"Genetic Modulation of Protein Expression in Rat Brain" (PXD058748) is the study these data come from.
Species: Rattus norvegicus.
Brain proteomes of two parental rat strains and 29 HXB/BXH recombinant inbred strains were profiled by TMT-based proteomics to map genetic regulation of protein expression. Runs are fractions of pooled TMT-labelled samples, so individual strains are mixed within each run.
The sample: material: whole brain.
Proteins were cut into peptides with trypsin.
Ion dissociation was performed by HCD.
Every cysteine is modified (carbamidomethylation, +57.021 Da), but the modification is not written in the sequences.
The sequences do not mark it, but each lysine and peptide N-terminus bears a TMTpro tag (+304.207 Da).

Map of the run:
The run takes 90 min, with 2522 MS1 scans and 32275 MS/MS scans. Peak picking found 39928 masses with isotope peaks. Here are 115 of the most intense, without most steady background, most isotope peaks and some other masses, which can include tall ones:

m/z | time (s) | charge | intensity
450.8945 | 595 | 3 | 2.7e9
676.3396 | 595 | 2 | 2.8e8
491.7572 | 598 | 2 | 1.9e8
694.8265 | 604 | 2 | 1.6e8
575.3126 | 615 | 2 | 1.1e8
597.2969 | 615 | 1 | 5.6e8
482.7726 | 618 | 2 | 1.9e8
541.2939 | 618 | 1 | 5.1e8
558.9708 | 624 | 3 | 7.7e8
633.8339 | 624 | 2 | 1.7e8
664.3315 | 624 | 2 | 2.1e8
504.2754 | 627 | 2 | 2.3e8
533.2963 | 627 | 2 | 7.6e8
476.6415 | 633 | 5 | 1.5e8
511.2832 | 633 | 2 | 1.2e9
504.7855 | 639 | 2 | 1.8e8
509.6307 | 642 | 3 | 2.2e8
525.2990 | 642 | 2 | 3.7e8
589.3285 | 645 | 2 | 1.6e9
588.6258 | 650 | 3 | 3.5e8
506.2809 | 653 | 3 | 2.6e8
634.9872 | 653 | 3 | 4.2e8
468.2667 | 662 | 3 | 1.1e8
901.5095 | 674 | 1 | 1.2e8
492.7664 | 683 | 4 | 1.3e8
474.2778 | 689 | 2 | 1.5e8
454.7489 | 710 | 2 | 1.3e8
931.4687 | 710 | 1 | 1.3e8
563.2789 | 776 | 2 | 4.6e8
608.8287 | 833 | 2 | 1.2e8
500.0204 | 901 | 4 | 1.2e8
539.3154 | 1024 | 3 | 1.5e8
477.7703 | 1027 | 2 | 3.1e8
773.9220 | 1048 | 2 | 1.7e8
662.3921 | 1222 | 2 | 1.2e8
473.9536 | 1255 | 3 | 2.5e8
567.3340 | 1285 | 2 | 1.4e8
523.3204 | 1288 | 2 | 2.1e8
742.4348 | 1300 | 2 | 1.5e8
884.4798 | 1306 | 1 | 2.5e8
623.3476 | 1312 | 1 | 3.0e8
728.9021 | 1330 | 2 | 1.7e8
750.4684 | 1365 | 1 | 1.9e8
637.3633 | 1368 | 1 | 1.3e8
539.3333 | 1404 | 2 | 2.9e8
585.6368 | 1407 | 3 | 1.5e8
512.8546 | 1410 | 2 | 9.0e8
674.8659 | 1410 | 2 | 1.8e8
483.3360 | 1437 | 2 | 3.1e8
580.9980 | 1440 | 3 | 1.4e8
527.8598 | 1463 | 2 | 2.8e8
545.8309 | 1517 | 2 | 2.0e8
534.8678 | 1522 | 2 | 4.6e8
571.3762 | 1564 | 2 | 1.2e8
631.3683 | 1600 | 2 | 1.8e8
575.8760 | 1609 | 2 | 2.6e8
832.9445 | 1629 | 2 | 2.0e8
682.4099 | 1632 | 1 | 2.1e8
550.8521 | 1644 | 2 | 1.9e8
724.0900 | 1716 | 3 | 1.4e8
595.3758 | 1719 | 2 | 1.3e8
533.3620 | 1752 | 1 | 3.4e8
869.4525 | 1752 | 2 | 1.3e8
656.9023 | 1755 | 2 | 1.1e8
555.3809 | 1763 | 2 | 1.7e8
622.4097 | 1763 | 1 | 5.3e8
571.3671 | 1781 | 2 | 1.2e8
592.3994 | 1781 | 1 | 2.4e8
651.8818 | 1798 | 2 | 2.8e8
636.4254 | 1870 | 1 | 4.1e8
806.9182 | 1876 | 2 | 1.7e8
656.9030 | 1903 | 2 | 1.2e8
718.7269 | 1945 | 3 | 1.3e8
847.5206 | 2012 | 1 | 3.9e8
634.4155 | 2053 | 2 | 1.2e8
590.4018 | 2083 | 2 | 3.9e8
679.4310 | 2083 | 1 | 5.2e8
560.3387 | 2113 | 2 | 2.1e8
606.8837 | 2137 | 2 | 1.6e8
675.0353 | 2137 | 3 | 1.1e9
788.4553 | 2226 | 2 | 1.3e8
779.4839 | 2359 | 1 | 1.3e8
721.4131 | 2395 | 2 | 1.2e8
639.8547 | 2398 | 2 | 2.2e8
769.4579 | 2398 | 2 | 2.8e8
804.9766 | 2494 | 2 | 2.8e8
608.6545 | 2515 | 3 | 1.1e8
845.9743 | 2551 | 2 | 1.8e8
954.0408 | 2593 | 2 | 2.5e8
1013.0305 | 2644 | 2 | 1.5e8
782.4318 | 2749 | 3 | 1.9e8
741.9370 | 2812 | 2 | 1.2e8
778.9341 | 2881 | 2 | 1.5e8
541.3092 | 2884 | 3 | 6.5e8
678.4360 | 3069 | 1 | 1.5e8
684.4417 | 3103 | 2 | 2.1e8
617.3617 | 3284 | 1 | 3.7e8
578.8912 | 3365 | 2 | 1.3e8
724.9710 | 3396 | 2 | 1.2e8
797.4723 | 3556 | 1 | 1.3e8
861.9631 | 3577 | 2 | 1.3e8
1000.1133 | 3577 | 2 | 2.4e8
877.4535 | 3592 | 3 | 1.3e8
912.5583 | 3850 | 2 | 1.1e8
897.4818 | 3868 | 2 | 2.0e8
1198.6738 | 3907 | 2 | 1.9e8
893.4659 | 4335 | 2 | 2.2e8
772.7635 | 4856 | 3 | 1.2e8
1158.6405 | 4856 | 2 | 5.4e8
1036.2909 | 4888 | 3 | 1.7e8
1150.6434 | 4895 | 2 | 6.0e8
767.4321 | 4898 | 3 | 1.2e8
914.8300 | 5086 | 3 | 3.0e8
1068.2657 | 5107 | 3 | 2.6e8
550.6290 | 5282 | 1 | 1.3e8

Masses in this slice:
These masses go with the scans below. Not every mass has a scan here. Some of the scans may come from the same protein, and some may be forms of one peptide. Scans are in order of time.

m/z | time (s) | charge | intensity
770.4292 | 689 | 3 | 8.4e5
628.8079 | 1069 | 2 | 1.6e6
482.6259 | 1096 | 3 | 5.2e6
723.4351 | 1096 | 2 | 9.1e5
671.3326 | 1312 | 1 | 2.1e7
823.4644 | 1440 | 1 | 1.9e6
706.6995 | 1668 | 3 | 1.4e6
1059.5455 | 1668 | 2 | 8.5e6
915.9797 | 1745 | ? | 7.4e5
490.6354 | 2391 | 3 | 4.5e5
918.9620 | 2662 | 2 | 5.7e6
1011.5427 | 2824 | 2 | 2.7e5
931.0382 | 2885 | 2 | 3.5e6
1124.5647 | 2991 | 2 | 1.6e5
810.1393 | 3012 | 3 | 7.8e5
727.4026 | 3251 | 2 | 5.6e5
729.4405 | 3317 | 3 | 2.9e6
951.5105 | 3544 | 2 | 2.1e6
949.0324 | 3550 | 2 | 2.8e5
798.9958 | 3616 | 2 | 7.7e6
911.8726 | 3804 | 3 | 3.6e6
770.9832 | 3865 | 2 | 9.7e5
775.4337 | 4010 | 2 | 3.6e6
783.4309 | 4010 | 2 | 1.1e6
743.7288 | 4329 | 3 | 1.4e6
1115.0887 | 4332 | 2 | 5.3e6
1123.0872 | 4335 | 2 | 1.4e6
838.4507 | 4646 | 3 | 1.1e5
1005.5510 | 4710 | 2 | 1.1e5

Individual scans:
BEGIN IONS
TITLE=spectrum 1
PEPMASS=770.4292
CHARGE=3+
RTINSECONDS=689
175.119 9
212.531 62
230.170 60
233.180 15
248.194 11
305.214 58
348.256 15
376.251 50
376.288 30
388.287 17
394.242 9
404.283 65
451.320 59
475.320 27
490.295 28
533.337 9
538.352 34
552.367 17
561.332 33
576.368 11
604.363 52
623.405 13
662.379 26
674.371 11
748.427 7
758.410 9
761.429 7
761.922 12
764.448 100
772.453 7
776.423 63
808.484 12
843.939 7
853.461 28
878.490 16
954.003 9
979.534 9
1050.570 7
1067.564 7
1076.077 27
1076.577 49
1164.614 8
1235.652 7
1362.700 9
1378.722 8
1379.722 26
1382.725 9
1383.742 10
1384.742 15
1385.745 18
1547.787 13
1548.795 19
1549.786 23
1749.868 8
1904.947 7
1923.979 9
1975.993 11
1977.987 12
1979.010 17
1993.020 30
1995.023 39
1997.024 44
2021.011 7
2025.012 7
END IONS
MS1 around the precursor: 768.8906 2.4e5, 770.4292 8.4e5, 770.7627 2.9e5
Top hit: VAEPAQREQSTGQATK
Match probability: 99%
From: Copine-6 (Cpne6, A6KH05)
Labelled peaks:
mz,ion
305.214,intact tag
376.288,a1
404.283,b1
451.320,y1
475.320,b2
552.367,y2
576.368,a3
604.363,b3
623.405,y3
772.453,b5
808.484,y5
843.939,b13(2+)
853.461,y13(2+)
979.534,y7-17
1235.652,y9-18
1382.725,b10-18

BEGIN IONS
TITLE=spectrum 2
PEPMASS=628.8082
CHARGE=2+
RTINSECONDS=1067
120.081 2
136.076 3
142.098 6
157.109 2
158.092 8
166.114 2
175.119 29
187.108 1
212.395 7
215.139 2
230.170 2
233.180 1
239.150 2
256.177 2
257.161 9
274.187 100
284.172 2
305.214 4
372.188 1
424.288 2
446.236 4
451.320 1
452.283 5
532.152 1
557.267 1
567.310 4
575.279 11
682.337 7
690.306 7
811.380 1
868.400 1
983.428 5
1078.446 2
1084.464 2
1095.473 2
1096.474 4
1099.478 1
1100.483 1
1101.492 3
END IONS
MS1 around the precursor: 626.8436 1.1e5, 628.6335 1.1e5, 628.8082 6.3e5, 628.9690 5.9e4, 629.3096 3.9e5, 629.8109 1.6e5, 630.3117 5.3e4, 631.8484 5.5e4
Top hit: FDDEGDVR
Match probability: 99%
From: Protein phosphatase 4, regulatory subunit 2 (Ppp4r2, D4A8H5)
Labelled peaks:
mz,ion
120.081,imm(F)
157.109,y1-18
158.092,y1-17
175.119,y1
256.177,y2-18
257.161,y2-17
274.187,y2
305.214,intact tag
372.188,y3-17
424.288,a1
446.236,y4
452.283,b1
557.267,y5-18
567.310,b2
575.279,y5
682.337,b3
690.306,y6
811.380,b4
868.400,b5
983.428,b6

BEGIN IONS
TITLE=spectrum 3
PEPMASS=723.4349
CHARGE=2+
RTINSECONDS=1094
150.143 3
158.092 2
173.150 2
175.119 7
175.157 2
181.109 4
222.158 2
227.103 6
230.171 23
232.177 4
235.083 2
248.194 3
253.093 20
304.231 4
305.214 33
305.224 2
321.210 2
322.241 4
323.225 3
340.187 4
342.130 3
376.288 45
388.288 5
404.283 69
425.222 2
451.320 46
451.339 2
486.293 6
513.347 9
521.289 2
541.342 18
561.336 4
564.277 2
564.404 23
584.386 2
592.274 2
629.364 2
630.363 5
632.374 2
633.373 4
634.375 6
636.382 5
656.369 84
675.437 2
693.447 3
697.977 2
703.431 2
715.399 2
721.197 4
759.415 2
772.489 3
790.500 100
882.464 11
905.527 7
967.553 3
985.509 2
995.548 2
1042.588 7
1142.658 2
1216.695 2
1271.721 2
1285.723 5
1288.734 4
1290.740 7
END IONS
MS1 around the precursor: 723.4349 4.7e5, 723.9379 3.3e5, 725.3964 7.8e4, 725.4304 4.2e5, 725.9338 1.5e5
Top hit: VHDPEIK
Match probability: 99%
From: non-specific serine/threonine protein kinase (Wnk2, A0A0G2KAS8)
Labelled peaks:
mz,ion
227.103,int(PE)
253.093,int(HD)
305.214,intact tag
340.187,int(PEI)
342.130,int(DPE)
376.288,a1
404.283,b1
451.320,y1
513.347,a2
541.342,b2
564.404,y2
656.369,b3
675.437,y3-18
693.447,y3
772.489,y4-18
790.500,y4
882.464,b5
905.527,y5
967.553,a6
995.548,b6
1042.588,y6

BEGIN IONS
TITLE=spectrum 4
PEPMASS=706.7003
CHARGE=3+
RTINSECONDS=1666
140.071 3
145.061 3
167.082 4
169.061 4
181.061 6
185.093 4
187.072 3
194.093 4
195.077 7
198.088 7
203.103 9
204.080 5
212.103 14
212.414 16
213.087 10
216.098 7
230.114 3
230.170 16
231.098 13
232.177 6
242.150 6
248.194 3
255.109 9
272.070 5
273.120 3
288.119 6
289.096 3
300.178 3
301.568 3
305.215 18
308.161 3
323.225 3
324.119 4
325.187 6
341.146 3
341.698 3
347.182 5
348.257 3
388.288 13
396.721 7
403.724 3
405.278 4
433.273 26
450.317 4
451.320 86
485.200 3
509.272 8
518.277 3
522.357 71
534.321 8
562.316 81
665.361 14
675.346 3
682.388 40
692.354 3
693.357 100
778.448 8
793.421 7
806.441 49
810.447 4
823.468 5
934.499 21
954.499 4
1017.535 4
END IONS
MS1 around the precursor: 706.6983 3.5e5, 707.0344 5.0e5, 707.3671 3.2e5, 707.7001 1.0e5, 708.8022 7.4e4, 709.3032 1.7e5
Top hit: QEMLQTEGSQCAK
Match probability: 99%
From: V-type proton ATPase subunit H (Atp6v1h, A0A8I5ZWI2)
Labelled peaks:
mz,ion
145.061,int(GS)
169.061,int(EG-18)
187.072,int(EG)
198.088,int(SQ-18)
203.103,int(TE-28)
212.103,int(QT-18)
213.087,int(TE-18)
216.098,int(SQ)
230.114,int(QT)
231.098,int(TE)
242.150,int(LQ)
255.109,int(GSQ-18)
273.120,int(GSQ)
288.119,int(TEG)
289.096,int(QC)
305.215,intact tag
341.698,y3(2+)
405.278,a1
433.273,b1
451.320,y1
522.357,y2
534.321,a2
562.316,b2
665.361,a3
675.346,b3-18
682.388,y3
693.357,b3
778.448,a4
793.421,y4-17
806.441,b4
810.447,y4
934.499,b5
954.499,y6
1017.535,b6-18

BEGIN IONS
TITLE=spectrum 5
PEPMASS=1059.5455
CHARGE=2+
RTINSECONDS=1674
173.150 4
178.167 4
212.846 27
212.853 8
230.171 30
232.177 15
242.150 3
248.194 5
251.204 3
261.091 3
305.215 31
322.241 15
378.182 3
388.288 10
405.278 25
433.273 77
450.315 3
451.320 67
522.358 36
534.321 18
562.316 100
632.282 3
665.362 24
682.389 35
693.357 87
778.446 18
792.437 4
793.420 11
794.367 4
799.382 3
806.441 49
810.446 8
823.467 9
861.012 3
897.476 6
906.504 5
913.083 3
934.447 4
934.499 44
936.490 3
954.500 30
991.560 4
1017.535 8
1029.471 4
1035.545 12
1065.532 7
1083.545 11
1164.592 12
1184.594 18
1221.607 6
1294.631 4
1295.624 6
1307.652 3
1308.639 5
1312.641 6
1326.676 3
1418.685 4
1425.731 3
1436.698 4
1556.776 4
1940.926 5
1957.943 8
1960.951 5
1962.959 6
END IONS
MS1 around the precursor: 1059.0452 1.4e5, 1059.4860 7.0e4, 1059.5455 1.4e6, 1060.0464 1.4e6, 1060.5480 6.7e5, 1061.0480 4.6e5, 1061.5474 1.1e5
The same neutral mass as scan 4, in a different charge state and at about the same time. Recurring here: scan 4's b3, b4, b5, y1, y2, y3, y4 and y6.
Top hit: QEMLQTEGSQCAK
Match probability: 99%
From: V-type proton ATPase subunit H (Atp6v1h, A0A8I5ZWI2)
Labelled peaks:
mz,ion
242.150,int(LQ)
261.091,int(EM)
305.215,intact tag
405.278,a1
433.273,b1
451.320,y1
522.358,y2
534.321,a2
562.316,b2
665.362,a3
682.389,y3
693.357,b3
778.446,a4
792.437,y4-18
793.420,y4-17
806.441,b4
810.446,y4
897.476,y5
906.504,a5
934.499,b5
936.490,y6-18
954.500,y6
1017.535,b6-18
1035.545,b6
1065.532,y7-18
1083.545,y7
1164.592,b7
1184.594,y8
1221.607,b8
1294.631,y9-18
1295.624,y9-17
1308.639,b9
1312.641,y9
1418.685,b10-18
1425.731,y10
1436.698,b10
1556.776,y11

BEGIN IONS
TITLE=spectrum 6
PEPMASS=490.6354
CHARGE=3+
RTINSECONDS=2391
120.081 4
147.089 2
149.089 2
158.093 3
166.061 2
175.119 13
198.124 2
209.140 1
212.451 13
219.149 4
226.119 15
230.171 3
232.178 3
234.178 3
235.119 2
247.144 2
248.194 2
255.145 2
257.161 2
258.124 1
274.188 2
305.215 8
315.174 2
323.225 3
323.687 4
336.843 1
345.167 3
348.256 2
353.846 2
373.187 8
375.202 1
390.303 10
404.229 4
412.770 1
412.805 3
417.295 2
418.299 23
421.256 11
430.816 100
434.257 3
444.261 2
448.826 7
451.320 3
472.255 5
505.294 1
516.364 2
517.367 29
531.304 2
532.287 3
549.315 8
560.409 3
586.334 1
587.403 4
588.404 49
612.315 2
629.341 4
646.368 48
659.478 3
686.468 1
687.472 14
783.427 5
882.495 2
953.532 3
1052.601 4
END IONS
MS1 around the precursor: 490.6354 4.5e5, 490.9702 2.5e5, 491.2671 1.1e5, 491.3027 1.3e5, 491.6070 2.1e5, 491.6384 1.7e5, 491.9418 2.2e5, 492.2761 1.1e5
Top hit: IVAVHPQFVR
Match probability: 99%
From: Vacuolar protein sorting-associated protein 41 homolog (Vps41, A0A8I5ZWM9)
Labelled peaks:
mz,ion
120.081,imm(F)
158.093,y1-17
175.119,y1
198.124,int(PQ-28)
219.149,int(FV-28)
226.119,int(PQ)
235.119,int(HP)
247.144,int(FV)
257.161,y2-17
274.188,y2
305.215,intact tag
315.174,y5-17(2+)
323.687,y5(2+)
373.187,int(PQF)
375.202,int(QFV)
390.303,a1
404.229,y3-17
412.770,b5(2+)
418.299,b1
421.256,y3
472.255,int(PQFV)
517.367,b2
531.304,y4-18
532.287,y4-17
549.315,y4
560.409,a3
588.404,b3
629.341,y5-17
646.368,y5
659.478,a4
687.472,b4
783.427,y6
882.495,y7
953.532,y8
1052.601,y9

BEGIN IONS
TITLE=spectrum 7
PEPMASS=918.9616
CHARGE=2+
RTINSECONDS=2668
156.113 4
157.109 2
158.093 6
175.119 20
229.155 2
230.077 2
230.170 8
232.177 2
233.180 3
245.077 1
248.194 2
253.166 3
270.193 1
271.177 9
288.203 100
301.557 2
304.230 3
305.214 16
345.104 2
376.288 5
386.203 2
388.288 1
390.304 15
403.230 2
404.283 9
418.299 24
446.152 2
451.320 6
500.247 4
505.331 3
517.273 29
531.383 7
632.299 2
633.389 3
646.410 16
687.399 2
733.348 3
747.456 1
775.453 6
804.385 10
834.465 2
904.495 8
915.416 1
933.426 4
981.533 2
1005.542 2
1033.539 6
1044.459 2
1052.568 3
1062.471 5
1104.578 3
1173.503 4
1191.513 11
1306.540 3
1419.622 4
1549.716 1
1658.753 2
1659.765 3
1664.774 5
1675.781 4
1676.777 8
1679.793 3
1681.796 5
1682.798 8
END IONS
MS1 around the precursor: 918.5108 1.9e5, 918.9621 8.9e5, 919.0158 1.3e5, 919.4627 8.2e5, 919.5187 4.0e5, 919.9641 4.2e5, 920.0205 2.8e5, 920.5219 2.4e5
Top hit: LLDEEEATDNDLR
Match probability: 99%
From: Programmed cell death 6-interacting protein (Pdcd6ip, Q9QZA2)
Labelled peaks:
mz,ion
157.109,y1-18
158.093,y1-17
175.119,y1
230.077,int(DN)
245.077,int(DE)
270.193,y2-18
271.177,y2-17
288.203,y2
305.214,intact tag
345.104,int(DND)
386.203,y3-17
390.304,a1
403.230,y3
418.299,b1
446.152,int(TDND)
500.247,y4-17
517.273,y4
531.383,b2
632.299,y5
646.410,b3
733.348,y6
747.456,a4
775.453,b4
804.385,y7
904.495,b5
915.416,y8-18
933.426,y8
1005.542,a6
1033.539,b6
1044.459,y9-18
1062.471,y9
1104.578,b7
1173.503,y10-18
1191.513,y10
1306.540,y11
1419.622,y12
1549.716,b11

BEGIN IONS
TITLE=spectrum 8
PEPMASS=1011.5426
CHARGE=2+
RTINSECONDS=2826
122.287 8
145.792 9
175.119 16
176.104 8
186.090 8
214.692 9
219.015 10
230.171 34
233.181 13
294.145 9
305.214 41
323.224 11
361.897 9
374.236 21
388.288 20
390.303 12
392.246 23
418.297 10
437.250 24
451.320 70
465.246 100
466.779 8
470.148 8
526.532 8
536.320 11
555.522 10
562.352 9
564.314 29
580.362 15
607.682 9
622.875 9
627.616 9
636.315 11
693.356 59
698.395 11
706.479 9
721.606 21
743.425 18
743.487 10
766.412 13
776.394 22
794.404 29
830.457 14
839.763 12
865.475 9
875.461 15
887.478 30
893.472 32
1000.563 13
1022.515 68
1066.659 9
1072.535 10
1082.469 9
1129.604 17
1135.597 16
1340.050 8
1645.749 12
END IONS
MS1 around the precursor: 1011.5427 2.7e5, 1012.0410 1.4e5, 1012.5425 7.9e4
Top hit: CVETVELGSYEK
Match probability: 99%
From: Pleckstrin homology domain containing O2 (Plekho2, D3Z9K4)
Labelled peaks:
mz,ion
305.214,intact tag
437.250,a1
451.320,y1
465.246,b1
536.320,a2
562.352,y2-18
564.314,b2
580.362,y2
693.356,b3
743.425,y3
766.412,a4
776.394,b4-18
794.404,b4
830.457,y4
865.475,a5
875.461,b5-18
887.478,y5
893.472,b5
1000.563,y6
1022.515,b6
1129.604,y7
1135.597,b7

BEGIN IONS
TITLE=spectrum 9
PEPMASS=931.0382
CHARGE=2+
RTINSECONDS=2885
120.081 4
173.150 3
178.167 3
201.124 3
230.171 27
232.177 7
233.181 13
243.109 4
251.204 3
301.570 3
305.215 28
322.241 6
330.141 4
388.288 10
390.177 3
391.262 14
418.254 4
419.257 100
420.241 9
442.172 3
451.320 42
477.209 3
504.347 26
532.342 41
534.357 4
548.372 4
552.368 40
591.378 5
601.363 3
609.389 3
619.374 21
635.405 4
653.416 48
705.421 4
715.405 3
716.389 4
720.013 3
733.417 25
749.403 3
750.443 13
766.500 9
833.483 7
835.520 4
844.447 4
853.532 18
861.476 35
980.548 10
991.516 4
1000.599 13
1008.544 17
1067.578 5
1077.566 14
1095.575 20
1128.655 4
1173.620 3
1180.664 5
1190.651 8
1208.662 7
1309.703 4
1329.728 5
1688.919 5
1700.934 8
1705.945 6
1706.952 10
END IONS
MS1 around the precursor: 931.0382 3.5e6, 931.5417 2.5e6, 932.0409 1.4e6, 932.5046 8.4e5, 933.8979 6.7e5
Top hit: NISNQFSITTK
Match probability: 99%
From: Secernin 3 (Scrn3, A0A0G2K189)
Labelled peaks:
mz,ion
120.081,imm(F)
201.124,int(IS)
243.109,int(NQ)
305.215,intact tag
330.141,int(SNQ)
390.177,int(NQF)
391.262,a1
419.257,b1
451.320,y1
477.209,int(SNQF)
504.347,a2
532.342,b2
534.357,y2-18
552.368,y2
591.378,a3
601.363,b3-18
619.374,b3
635.405,y3-18
653.416,y3
705.421,a4
715.405,b4-18
716.389,b4-17
733.417,b4
766.500,y4
833.483,a5
835.520,y5-18
844.447,b5-17
853.532,y5
861.476,b5
980.548,a6
991.516,b6-17
1000.599,y6
1008.544,b6
1067.578,a7
1077.566,b7-18
1095.575,b7
1128.655,y7
1180.664,a8
1190.651,b8-18
1208.662,b8
1309.703,b9
1329.728,y9

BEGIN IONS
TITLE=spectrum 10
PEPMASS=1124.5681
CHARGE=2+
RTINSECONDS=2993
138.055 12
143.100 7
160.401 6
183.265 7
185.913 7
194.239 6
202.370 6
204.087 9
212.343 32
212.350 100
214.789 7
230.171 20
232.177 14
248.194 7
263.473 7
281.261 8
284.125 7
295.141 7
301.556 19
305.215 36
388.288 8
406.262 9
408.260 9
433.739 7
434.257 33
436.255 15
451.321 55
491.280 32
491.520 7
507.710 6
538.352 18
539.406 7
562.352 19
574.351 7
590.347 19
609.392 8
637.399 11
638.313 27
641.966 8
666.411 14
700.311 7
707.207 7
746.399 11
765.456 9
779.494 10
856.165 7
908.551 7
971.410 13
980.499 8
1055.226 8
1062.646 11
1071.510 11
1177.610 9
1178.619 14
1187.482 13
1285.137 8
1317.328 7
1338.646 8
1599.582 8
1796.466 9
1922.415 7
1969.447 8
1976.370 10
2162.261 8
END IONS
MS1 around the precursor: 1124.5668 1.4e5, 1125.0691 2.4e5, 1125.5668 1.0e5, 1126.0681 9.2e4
Top hit: EGVSSFCPEGEQWK
Match probability: 99%
From: Tectonin beta-propeller repeat containing 2 (Tecpr2, A0ABK0LI88)
Labelled peaks:
mz,ion
284.125,int(PEG)
305.215,intact tag
406.262,a1
434.257,b1
451.321,y1
491.280,b2
562.352,a3
590.347,b3
637.399,y2
746.399,b5-18
765.456,y3
1071.510,b7
1177.610,y7

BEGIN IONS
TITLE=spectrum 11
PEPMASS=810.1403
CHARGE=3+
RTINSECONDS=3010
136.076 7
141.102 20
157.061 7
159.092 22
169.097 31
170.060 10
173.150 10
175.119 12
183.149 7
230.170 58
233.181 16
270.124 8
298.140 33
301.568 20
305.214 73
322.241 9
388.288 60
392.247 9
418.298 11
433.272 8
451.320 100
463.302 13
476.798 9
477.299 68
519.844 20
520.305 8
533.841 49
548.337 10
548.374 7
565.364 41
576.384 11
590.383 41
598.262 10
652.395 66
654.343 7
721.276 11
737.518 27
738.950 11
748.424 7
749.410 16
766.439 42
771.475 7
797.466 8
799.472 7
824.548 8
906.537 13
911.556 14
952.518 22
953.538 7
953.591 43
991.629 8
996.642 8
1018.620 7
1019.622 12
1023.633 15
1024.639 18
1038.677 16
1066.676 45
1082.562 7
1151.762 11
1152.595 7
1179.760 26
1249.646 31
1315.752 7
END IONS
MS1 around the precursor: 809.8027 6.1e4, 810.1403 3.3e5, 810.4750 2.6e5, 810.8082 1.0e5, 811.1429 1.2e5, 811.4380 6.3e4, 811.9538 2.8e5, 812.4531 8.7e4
Top hit: KSELLPAEWNSNK
Match probability: 99%
From: Proteasome inhibitor PI31 subunit (Psmf1, Q5XIU5)
Labelled peaks:
mz,ion
141.102,int(PA-28)
159.092,imm(W)
169.097,int(PA)
298.140,int(PAE)
305.214,intact tag
451.320,y1
477.299,b3(2+)
533.841,b4(2+)
548.337,y2-17
565.364,y2
590.383,b5(2+)
598.262,int(PAEWN)
652.395,y3
737.518,b1
738.950,b8(2+)
748.424,y4-18
749.410,y4-17
766.439,y4
824.548,b2
952.518,y5
953.591,b3
1038.677,a4
1066.676,b4
1151.762,a5
1152.595,y7
1179.760,b5
1249.646,y8

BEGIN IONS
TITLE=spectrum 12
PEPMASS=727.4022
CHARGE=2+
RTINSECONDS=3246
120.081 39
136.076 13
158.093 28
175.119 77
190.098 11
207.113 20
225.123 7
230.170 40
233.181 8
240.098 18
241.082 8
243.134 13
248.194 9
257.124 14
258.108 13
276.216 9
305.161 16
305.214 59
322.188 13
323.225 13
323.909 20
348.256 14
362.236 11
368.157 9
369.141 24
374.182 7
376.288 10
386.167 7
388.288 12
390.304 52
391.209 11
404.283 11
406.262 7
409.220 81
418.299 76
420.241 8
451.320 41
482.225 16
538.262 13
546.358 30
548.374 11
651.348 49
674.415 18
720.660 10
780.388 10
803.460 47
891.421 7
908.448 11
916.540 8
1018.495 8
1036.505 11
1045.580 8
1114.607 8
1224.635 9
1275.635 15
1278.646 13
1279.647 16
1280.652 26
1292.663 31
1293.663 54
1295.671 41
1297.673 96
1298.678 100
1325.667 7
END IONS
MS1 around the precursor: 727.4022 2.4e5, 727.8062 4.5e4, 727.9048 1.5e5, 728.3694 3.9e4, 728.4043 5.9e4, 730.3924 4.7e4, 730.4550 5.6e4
Top hit: LQQELESFR
Match probability: 99%
From: Tyrosine-protein phosphatase non-receptor type 23 (Ptpn23, O88902)
Labelled peaks:
mz,ion
120.081,imm(F)
158.093,y1-17
175.119,y1
225.123,int(EL-18)
240.098,int(QE-18)
243.134,int(EL)
257.124,int(QQ)
258.108,int(QE)
305.161,y2-17
305.214,intact tag
322.188,y2
368.157,int(QQE-18)
386.167,int(QQE)
390.304,a1
391.209,y3-18
409.220,y3
418.299,b1
538.262,y4
546.358,b2
651.348,y5
674.415,b3
780.388,y6
803.460,b4
891.421,y7-17
908.448,y7
916.540,b5
1018.495,y8-18
1036.505,y8
1045.580,b6
1114.607,b7-18

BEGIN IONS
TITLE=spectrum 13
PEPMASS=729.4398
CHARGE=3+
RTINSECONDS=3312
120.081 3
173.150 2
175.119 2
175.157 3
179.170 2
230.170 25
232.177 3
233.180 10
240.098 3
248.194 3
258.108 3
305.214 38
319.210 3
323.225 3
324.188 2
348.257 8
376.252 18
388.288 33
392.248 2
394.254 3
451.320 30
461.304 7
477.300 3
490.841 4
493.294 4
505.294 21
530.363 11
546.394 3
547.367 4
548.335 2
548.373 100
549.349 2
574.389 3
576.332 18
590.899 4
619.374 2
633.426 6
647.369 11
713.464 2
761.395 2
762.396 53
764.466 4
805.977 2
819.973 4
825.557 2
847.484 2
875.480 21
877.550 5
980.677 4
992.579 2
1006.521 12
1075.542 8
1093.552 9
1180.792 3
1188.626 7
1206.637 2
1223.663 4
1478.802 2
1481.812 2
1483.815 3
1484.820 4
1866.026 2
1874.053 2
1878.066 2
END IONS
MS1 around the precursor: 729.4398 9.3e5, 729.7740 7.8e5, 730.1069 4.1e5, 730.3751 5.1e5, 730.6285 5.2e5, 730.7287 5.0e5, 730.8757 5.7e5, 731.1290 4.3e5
Top hit: AEAADLMSLKPK
Match probability: 99%
From: Peroxiredoxin-like 2A (Prxl2a, Q6AXX6)
Labelled peaks:
mz,ion
258.108,int(AAD)
305.214,intact tag
348.257,a1
376.252,b1
451.320,y1
477.300,a2
490.841,y3(2+)
505.294,b2
530.363,y2-18
546.394,int(LK)
548.335,a3
548.373,y2
576.332,b3
590.899,y5(2+)
619.374,a4
633.426,int(SLK)
647.369,b4
762.396,b5
764.466,int(MSLK)
819.973,b10(2+)
847.484,a6
875.480,b6
980.677,y3
1006.521,b7
1075.542,b8-18
1093.552,b8
1180.792,y5
1188.626,b9-18
1206.637,b9

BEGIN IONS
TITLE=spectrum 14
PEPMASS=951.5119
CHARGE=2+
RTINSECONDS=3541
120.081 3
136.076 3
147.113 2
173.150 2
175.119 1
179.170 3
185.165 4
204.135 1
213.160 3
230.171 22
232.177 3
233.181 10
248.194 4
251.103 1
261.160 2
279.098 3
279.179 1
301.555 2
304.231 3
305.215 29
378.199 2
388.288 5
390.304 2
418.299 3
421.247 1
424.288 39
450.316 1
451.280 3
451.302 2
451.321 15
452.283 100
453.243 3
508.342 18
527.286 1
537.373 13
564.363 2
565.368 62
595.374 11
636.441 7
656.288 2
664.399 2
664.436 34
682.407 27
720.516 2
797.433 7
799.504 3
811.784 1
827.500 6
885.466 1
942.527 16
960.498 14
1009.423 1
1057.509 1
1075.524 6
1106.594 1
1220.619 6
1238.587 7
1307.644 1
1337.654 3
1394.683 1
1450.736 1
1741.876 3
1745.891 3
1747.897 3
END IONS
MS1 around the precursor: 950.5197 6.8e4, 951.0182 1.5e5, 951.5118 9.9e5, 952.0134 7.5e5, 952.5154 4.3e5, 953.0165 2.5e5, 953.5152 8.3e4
Top hit: FLVYDYDSSGK
Match probability: 99%
From: Copine-6 (Cpne6, A6KH05)
Labelled peaks:
mz,ion
120.081,imm(F)
136.076,imm(Y)
185.165,int(LV-28)
213.160,int(LV)
251.103,int(YD-28)
279.098,int(YD)
305.215,intact tag
424.288,a1
451.321,y1
452.283,b1
508.342,y2
537.373,a2
565.368,b2
595.374,y3
636.441,a3
664.399,y4-18
664.436,b3
682.407,y4
797.433,y5
799.504,a4
827.500,b4
942.527,b5
960.498,y6
1057.509,y7-18
1075.524,y7
1220.619,b7
1238.587,y8
1307.644,b8
1337.654,y9
1394.683,b9
1450.736,y10

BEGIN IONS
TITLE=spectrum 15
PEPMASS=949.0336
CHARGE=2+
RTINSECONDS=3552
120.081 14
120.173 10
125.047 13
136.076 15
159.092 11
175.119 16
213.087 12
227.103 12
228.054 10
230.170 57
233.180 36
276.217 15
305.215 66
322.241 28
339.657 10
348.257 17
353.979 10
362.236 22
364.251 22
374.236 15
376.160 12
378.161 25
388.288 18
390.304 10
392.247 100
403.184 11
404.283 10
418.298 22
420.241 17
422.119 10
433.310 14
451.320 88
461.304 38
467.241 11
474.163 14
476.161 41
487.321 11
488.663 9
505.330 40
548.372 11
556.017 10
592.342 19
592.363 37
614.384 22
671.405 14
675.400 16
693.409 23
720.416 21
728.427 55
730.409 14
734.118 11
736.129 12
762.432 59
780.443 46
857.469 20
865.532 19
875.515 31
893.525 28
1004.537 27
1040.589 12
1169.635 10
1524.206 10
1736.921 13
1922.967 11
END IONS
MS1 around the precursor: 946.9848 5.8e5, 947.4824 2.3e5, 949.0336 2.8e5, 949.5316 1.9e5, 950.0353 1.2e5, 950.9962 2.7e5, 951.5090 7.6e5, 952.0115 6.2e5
Top hit: SLSTSIFEGGYK
Match probability: 99%
From: Neurexin-3 (Nrxn3, Q07310)
Labelled peaks:
mz,ion
120.081,imm(F)
136.076,imm(Y)
305.215,intact tag
364.251,a1
392.247,b1
433.310,y1-18
451.320,y1
487.321,b2-18
505.330,b2
592.363,b3
614.384,y2
671.405,y3
675.400,b4-18
693.409,b4
728.427,y4
762.432,b5-18
780.443,b5
857.469,y5
865.532,a6
875.515,b6-18
893.525,b6
1004.537,y6
1040.589,b7
1169.635,b8

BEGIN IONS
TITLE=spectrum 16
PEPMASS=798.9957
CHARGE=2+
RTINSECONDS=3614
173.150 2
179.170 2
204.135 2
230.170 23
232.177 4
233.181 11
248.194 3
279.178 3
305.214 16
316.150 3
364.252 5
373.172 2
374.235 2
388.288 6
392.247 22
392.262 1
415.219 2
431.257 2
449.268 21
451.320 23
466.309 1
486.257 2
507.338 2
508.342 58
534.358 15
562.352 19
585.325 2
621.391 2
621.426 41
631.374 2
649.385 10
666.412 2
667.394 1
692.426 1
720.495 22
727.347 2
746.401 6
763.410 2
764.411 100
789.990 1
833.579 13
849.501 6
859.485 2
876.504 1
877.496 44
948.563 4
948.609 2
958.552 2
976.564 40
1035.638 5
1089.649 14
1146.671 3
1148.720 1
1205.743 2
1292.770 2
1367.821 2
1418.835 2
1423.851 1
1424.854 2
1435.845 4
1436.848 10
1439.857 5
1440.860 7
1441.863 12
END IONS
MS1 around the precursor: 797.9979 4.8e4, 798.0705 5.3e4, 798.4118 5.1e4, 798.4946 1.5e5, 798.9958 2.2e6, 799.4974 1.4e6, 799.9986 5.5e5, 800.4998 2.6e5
Top hit: SGLSDIVLGK
Match probability: 99%
From: Epidermal growth factor receptor substrate 15-like 1 (Eps15l1, A0A8I6A726)
Labelled peaks:
mz,ion
305.214,intact tag
316.150,int(LSD)
364.252,a1
373.172,int(GLSD)
392.247,b1
415.219,int(SDIV)
431.257,b2-18
449.268,b2
451.320,y1
508.342,y2
534.358,a3
562.352,b3
621.391,a4
621.426,y3
631.374,b4-18
649.385,b4
720.495,y4
746.401,b5-18
764.411,b5
789.990,precursor-18(2+)
833.579,y5
849.501,a6
859.485,b6-18
877.496,b6
948.563,a7
948.609,y6
958.552,b7-18
976.564,b7
1035.638,y7
1089.649,b8
1146.671,b9
1148.720,y8
1205.743,y9

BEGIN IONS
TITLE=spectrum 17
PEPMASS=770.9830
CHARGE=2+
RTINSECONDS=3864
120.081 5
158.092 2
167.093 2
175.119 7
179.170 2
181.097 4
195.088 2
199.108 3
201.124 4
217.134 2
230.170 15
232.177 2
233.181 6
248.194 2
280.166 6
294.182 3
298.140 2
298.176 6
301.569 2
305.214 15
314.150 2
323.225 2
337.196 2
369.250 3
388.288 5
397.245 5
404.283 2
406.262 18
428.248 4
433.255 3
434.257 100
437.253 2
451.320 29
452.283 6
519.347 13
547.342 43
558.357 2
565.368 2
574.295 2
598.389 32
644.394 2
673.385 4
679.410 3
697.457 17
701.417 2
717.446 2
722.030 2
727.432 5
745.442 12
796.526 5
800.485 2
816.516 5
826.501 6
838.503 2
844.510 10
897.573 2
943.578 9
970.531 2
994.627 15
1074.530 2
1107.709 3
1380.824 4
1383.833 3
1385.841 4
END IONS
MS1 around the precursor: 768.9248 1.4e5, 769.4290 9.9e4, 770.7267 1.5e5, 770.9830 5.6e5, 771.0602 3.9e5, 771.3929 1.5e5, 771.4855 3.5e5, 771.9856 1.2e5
Top hit: ELPTVVFK
Match probability: 99%
From: Guanine nucleotide-binding protein-like 3 (Gnl3, Q811S9)
Labelled peaks:
mz,ion
120.081,imm(F)
181.097,int(PT-18)
199.108,int(PT)
201.124,int(TV)
280.166,int(PTV-18)
298.176,int(PTV)
305.214,intact tag
397.245,int(PTVV)
406.262,a1
434.257,b1
451.320,y1
519.347,a2
547.342,b2
598.389,y2
644.394,b3
697.457,y3
717.446,a4
727.432,b4-18
745.442,b4
796.526,y4
816.516,a5
826.501,b5-18
844.510,b5
897.573,y5
943.578,b6
994.627,y6
1107.709,y7

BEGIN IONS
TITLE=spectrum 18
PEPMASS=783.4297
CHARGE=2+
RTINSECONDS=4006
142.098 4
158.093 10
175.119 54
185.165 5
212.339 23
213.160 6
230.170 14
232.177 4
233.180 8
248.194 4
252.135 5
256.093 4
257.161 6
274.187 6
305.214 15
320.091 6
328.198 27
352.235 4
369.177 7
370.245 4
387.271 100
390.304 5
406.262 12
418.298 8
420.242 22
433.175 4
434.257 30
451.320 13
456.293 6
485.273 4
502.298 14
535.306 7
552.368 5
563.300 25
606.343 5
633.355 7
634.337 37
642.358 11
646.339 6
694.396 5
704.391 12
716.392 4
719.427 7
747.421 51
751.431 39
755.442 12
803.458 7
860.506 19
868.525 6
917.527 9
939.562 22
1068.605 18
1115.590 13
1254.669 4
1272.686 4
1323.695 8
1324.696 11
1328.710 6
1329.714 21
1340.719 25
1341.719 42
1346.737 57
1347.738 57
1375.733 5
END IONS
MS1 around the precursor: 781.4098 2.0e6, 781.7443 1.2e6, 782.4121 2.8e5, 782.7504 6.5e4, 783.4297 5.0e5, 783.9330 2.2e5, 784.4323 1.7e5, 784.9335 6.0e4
Top hit: EEALLGM[Oxidation]DLVR
Match probability: 99%
From: Secernin 3 (Scrn3, A0A0G2K189)
Labelled peaks:
mz,ion
158.093,y1-17
175.119,y1
185.165,int(LV-28)
213.160,int(LV)
257.161,y2-17
274.187,y2
305.214,intact tag
320.091,int(GM[Oxidation]D)
370.245,y3-17
387.271,y3
406.262,a1
433.175,int(LGM[Oxidation]D)
434.257,b1
485.273,y4-17
502.298,y4
535.306,a2
563.300,b2
606.343,a3
634.337,b3
642.358,y6-64
719.427,a4
747.421,b4
751.431,precursor-64(2+)
755.442,y7-64
860.506,b5
868.525,y8-64
917.527,b6
939.562,y9-64
1068.605,y10-64
1115.590,b8-64

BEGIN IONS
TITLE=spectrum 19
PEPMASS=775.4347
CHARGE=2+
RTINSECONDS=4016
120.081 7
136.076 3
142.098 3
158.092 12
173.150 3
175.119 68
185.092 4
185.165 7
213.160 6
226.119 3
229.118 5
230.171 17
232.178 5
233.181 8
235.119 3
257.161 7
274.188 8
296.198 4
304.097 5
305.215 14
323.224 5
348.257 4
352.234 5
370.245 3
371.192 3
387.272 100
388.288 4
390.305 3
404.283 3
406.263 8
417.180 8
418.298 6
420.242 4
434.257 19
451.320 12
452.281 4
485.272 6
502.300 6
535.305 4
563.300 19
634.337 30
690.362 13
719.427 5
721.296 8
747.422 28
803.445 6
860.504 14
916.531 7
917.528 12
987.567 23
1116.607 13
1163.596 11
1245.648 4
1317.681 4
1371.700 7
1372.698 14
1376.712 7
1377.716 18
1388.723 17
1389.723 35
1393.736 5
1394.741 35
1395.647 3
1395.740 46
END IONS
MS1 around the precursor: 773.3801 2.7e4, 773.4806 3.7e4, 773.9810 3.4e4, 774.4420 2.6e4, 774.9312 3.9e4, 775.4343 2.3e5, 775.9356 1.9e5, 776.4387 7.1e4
Compared with scan 18, this peptide measures about 15.99 Da lighter. Recurring here: that scan's b3, b4, b5, b6, y1, y2, y3 and y4.
Top hit: EEALLGMDLVR
Match probability: 99%
From: Secernin 3 (Scrn3, A0A0G2K189)
Labelled peaks:
mz,ion
158.092,y1-17
175.119,y1
185.165,int(LV-28)
213.160,int(LV)
229.118,int(DL)
257.161,y2-17
274.188,y2
304.097,int(GMD)
305.215,intact tag
370.245,y3-17
387.272,y3
406.263,a1
417.180,int(LGMD)
434.257,b1
485.272,y4-17
502.300,y4
535.305,a2
563.300,b2
634.337,b3
690.362,y6
719.427,a4
747.422,b4
803.445,y7
860.504,b5
916.531,y8
917.528,b6
987.567,y9
1116.607,y10
1163.596,b8

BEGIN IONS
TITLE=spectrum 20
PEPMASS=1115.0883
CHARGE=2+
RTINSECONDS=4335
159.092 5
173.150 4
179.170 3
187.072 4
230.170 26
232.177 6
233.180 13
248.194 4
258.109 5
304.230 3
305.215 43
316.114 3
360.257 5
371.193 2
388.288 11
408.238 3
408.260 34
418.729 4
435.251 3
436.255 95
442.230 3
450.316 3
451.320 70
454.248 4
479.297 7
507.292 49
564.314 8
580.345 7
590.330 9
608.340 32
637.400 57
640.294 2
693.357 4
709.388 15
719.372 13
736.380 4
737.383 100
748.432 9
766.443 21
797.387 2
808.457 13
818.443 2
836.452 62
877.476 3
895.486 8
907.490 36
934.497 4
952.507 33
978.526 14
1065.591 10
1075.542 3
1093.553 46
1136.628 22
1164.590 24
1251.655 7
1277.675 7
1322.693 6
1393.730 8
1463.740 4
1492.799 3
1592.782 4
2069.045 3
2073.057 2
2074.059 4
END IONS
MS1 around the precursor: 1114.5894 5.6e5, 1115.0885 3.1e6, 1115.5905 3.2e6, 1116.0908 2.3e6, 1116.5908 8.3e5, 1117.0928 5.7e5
Top hit: MATEVAADALGEEWK
Match probability: 99%
From: Small ribosomal subunit protein eS6 (Rps6, P62755)
Labelled peaks:
mz,ion
159.092,imm(W)
187.072,int(AD)
258.109,int(AAD)
305.215,intact tag
316.114,int(GEE)
371.193,int(EVAA)
408.260,a1
436.255,b1
451.320,y1
479.297,a2
507.292,b2
580.345,a3
590.330,b3-18
608.340,b3
637.400,y2
709.388,a4
719.372,b4-18
737.383,b4
748.432,y3-18
766.443,y3
808.457,a5
818.443,b5-18
836.452,b5
877.476,y4-18
895.486,y4
907.490,b6
934.497,y5-18
952.507,y5
978.526,b7
1065.591,y6
1075.542,b8-18
1093.553,b8
1136.628,y7
1164.590,b9
1251.655,y8
1277.675,b10
1322.693,y9
1393.730,y10
1463.740,b12
1492.799,y11
1592.782,b13

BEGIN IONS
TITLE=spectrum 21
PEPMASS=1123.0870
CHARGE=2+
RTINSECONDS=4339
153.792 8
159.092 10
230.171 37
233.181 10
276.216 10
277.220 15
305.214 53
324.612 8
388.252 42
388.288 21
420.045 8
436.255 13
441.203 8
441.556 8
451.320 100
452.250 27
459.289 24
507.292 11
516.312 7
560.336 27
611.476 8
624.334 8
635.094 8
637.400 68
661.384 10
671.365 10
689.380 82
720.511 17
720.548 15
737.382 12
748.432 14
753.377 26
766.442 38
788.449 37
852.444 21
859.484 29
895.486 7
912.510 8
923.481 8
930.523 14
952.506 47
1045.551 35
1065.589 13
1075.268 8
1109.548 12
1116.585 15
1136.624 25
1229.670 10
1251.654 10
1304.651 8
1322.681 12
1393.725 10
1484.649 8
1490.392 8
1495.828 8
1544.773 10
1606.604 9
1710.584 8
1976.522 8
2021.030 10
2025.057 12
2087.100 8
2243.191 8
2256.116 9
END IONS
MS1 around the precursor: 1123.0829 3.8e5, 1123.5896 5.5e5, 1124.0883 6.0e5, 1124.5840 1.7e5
Against scan 20, this peptide measures about 16.00 Da heavier. Shared peaks include that scan's y3, y4, y5, y6, y7, y8, y9 and y10. Shifted by that mass: that scan's b1 to 452.250, b3 to 624.334, b4 to 753.377, b5 to 852.444, b6 to 923.481.
Top hit: M[Oxidation]ATEVAADALGEEWK
Match probability: 99%
From: Small ribosomal subunit protein eS6 (Rps6, P62755)
Labelled peaks:
mz,ion
159.092,imm(W)
305.214,intact tag
451.320,y1
452.250,b1
459.289,b2-64
560.336,b3-64
624.334,b3
637.400,y2
689.380,b4-64
748.432,y3-18
753.377,b4
766.442,y3
788.449,b5-64
852.444,b5
859.484,b6-64
895.486,y4
923.481,b6
930.523,b7-64
952.506,y5
1045.551,b8-64
1065.589,y6
1109.548,b8
1116.585,b9-64
1136.624,y7
1229.670,b10-64
1251.654,y8
1322.681,y9
1393.725,y10
1544.773,b13-64

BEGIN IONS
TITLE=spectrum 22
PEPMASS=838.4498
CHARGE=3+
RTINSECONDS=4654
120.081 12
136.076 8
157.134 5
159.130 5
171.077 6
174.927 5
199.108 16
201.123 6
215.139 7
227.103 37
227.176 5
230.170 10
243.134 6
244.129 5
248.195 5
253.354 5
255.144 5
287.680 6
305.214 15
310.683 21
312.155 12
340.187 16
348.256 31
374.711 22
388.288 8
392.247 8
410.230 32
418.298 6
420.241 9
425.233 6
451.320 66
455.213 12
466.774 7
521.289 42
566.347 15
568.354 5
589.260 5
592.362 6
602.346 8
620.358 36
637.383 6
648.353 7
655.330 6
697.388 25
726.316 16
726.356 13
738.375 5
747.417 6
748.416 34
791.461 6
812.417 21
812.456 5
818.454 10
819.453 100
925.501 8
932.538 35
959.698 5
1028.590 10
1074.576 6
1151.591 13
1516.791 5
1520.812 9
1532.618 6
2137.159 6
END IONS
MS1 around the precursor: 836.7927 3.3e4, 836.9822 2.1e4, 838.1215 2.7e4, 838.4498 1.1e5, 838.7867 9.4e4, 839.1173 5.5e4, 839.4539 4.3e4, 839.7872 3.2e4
Top hit: SEVQAIIESTPELDMDK
Match probability: 99%
From: C-Jun-amino-terminal kinase-interacting protein 4 (Spag9, A0A0G2K6E8)
Labelled peaks:
mz,ion
199.108,int(TP)
215.139,int(IE-28)
227.103,int(PE)
227.176,int(II)
243.134,int(IE)
305.214,intact tag
340.187,int(PEL)
392.247,b1
451.320,y1
455.213,int(PELD)
521.289,b2
566.347,y2
592.362,a3
602.346,b3-18
620.358,b3
697.388,y3
726.356,y10-17(2+)
748.416,b4
791.461,a5
812.417,y4
819.453,b5
925.501,y5
932.538,b6
1028.590,b7-17
1151.591,y7

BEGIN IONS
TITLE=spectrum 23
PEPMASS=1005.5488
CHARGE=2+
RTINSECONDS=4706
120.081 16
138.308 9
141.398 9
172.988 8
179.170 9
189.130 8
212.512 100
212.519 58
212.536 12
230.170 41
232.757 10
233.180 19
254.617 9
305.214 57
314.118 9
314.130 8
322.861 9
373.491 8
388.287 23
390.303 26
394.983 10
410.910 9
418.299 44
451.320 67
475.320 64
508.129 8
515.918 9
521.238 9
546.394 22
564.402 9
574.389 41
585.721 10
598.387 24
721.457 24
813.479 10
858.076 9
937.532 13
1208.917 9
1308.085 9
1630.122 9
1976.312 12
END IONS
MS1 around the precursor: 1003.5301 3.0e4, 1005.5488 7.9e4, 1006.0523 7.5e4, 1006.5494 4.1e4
Top hit: LGVFSEMETNFK
Match probability: 99%
From: Fibroblast growth factor (Acidic) intracellular binding protein, isoform CRA_d (Fibp, A6HZ60)
Labelled peaks:
mz,ion
120.081,imm(F)
305.214,intact tag
390.303,a1
418.299,b1
451.320,y1
475.320,b2
546.394,a3
574.389,b3
598.387,y2
721.457,b4
813.479,y4
937.532,b6

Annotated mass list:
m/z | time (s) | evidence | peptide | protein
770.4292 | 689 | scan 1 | VAEPAQREQSTGQATK | Cpne6
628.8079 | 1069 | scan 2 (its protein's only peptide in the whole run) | FDDEGDVR | Ppp4r2 (rests on one peptide)
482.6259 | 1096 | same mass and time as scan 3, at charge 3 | VHDPEIK | Wnk2
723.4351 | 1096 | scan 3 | VHDPEIK | Wnk2
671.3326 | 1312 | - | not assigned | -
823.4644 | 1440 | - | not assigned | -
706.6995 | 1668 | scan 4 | QEMLQTEGSQCAK | Atp6v1h
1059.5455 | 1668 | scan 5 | QEMLQTEGSQCAK | Atp6v1h
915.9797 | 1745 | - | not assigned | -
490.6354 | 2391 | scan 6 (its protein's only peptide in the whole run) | IVAVHPQFVR | Vps41 (rests on one peptide)
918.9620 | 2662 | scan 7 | LLDEEEATDNDLR | Pdcd6ip
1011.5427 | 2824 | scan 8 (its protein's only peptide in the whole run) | CVETVELGSYEK | Plekho2 (rests on one peptide)
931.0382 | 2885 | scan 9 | NISNQFSITTK | Scrn3
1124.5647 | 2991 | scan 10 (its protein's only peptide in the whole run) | EGVSSFCPEGEQWK | Tecpr2 (rests on one peptide)
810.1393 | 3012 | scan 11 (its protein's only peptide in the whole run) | KSELLPAEWNSNK | Psmf1 (rests on one peptide)
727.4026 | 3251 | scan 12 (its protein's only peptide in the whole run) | LQQELESFR | Ptpn23 (rests on one peptide)
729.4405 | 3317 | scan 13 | AEAADLMSLKPK | Prxl2a
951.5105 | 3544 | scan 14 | FLVYDYDSSGK | Cpne6
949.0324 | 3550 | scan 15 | SLSTSIFEGGYK | Nrxn3
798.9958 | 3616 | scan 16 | SGLSDIVLGK | Eps15l1
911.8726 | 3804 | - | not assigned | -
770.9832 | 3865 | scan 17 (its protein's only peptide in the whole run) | ELPTVVFK | Gnl3 (rests on one peptide)
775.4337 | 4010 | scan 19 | EEALLGMDLVR | Scrn3
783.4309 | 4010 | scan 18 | EEALLGM[Oxidation]DLVR | Scrn3
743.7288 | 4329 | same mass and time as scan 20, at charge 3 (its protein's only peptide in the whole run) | MATEVAADALGEEWK | Rps6 (rests on one peptide)
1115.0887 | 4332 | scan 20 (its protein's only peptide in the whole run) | MATEVAADALGEEWK | Rps6 (rests on one peptide)
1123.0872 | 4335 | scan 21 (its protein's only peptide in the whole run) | M[Oxidation]ATEVAADALGEEWK | Rps6 (rests on one peptide)
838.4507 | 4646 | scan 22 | SEVQAIIESTPELDMDK | Spag9
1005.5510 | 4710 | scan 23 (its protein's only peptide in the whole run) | LGVFSEMETNFK | Fibp (rests on one peptide)

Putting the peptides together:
- Scans 1 and 14: 2 peptides of Copine-6 (Cpne6, A6KH05). These scans cover residues 225-235 and 419-434 of its 557 residues.
- Scans 9, 18 and 19: 2 peptides of Secernin 3 (Scrn3, A0A0G2K189). These scans cover residues 104-114 and 183-193 of its 418 residues.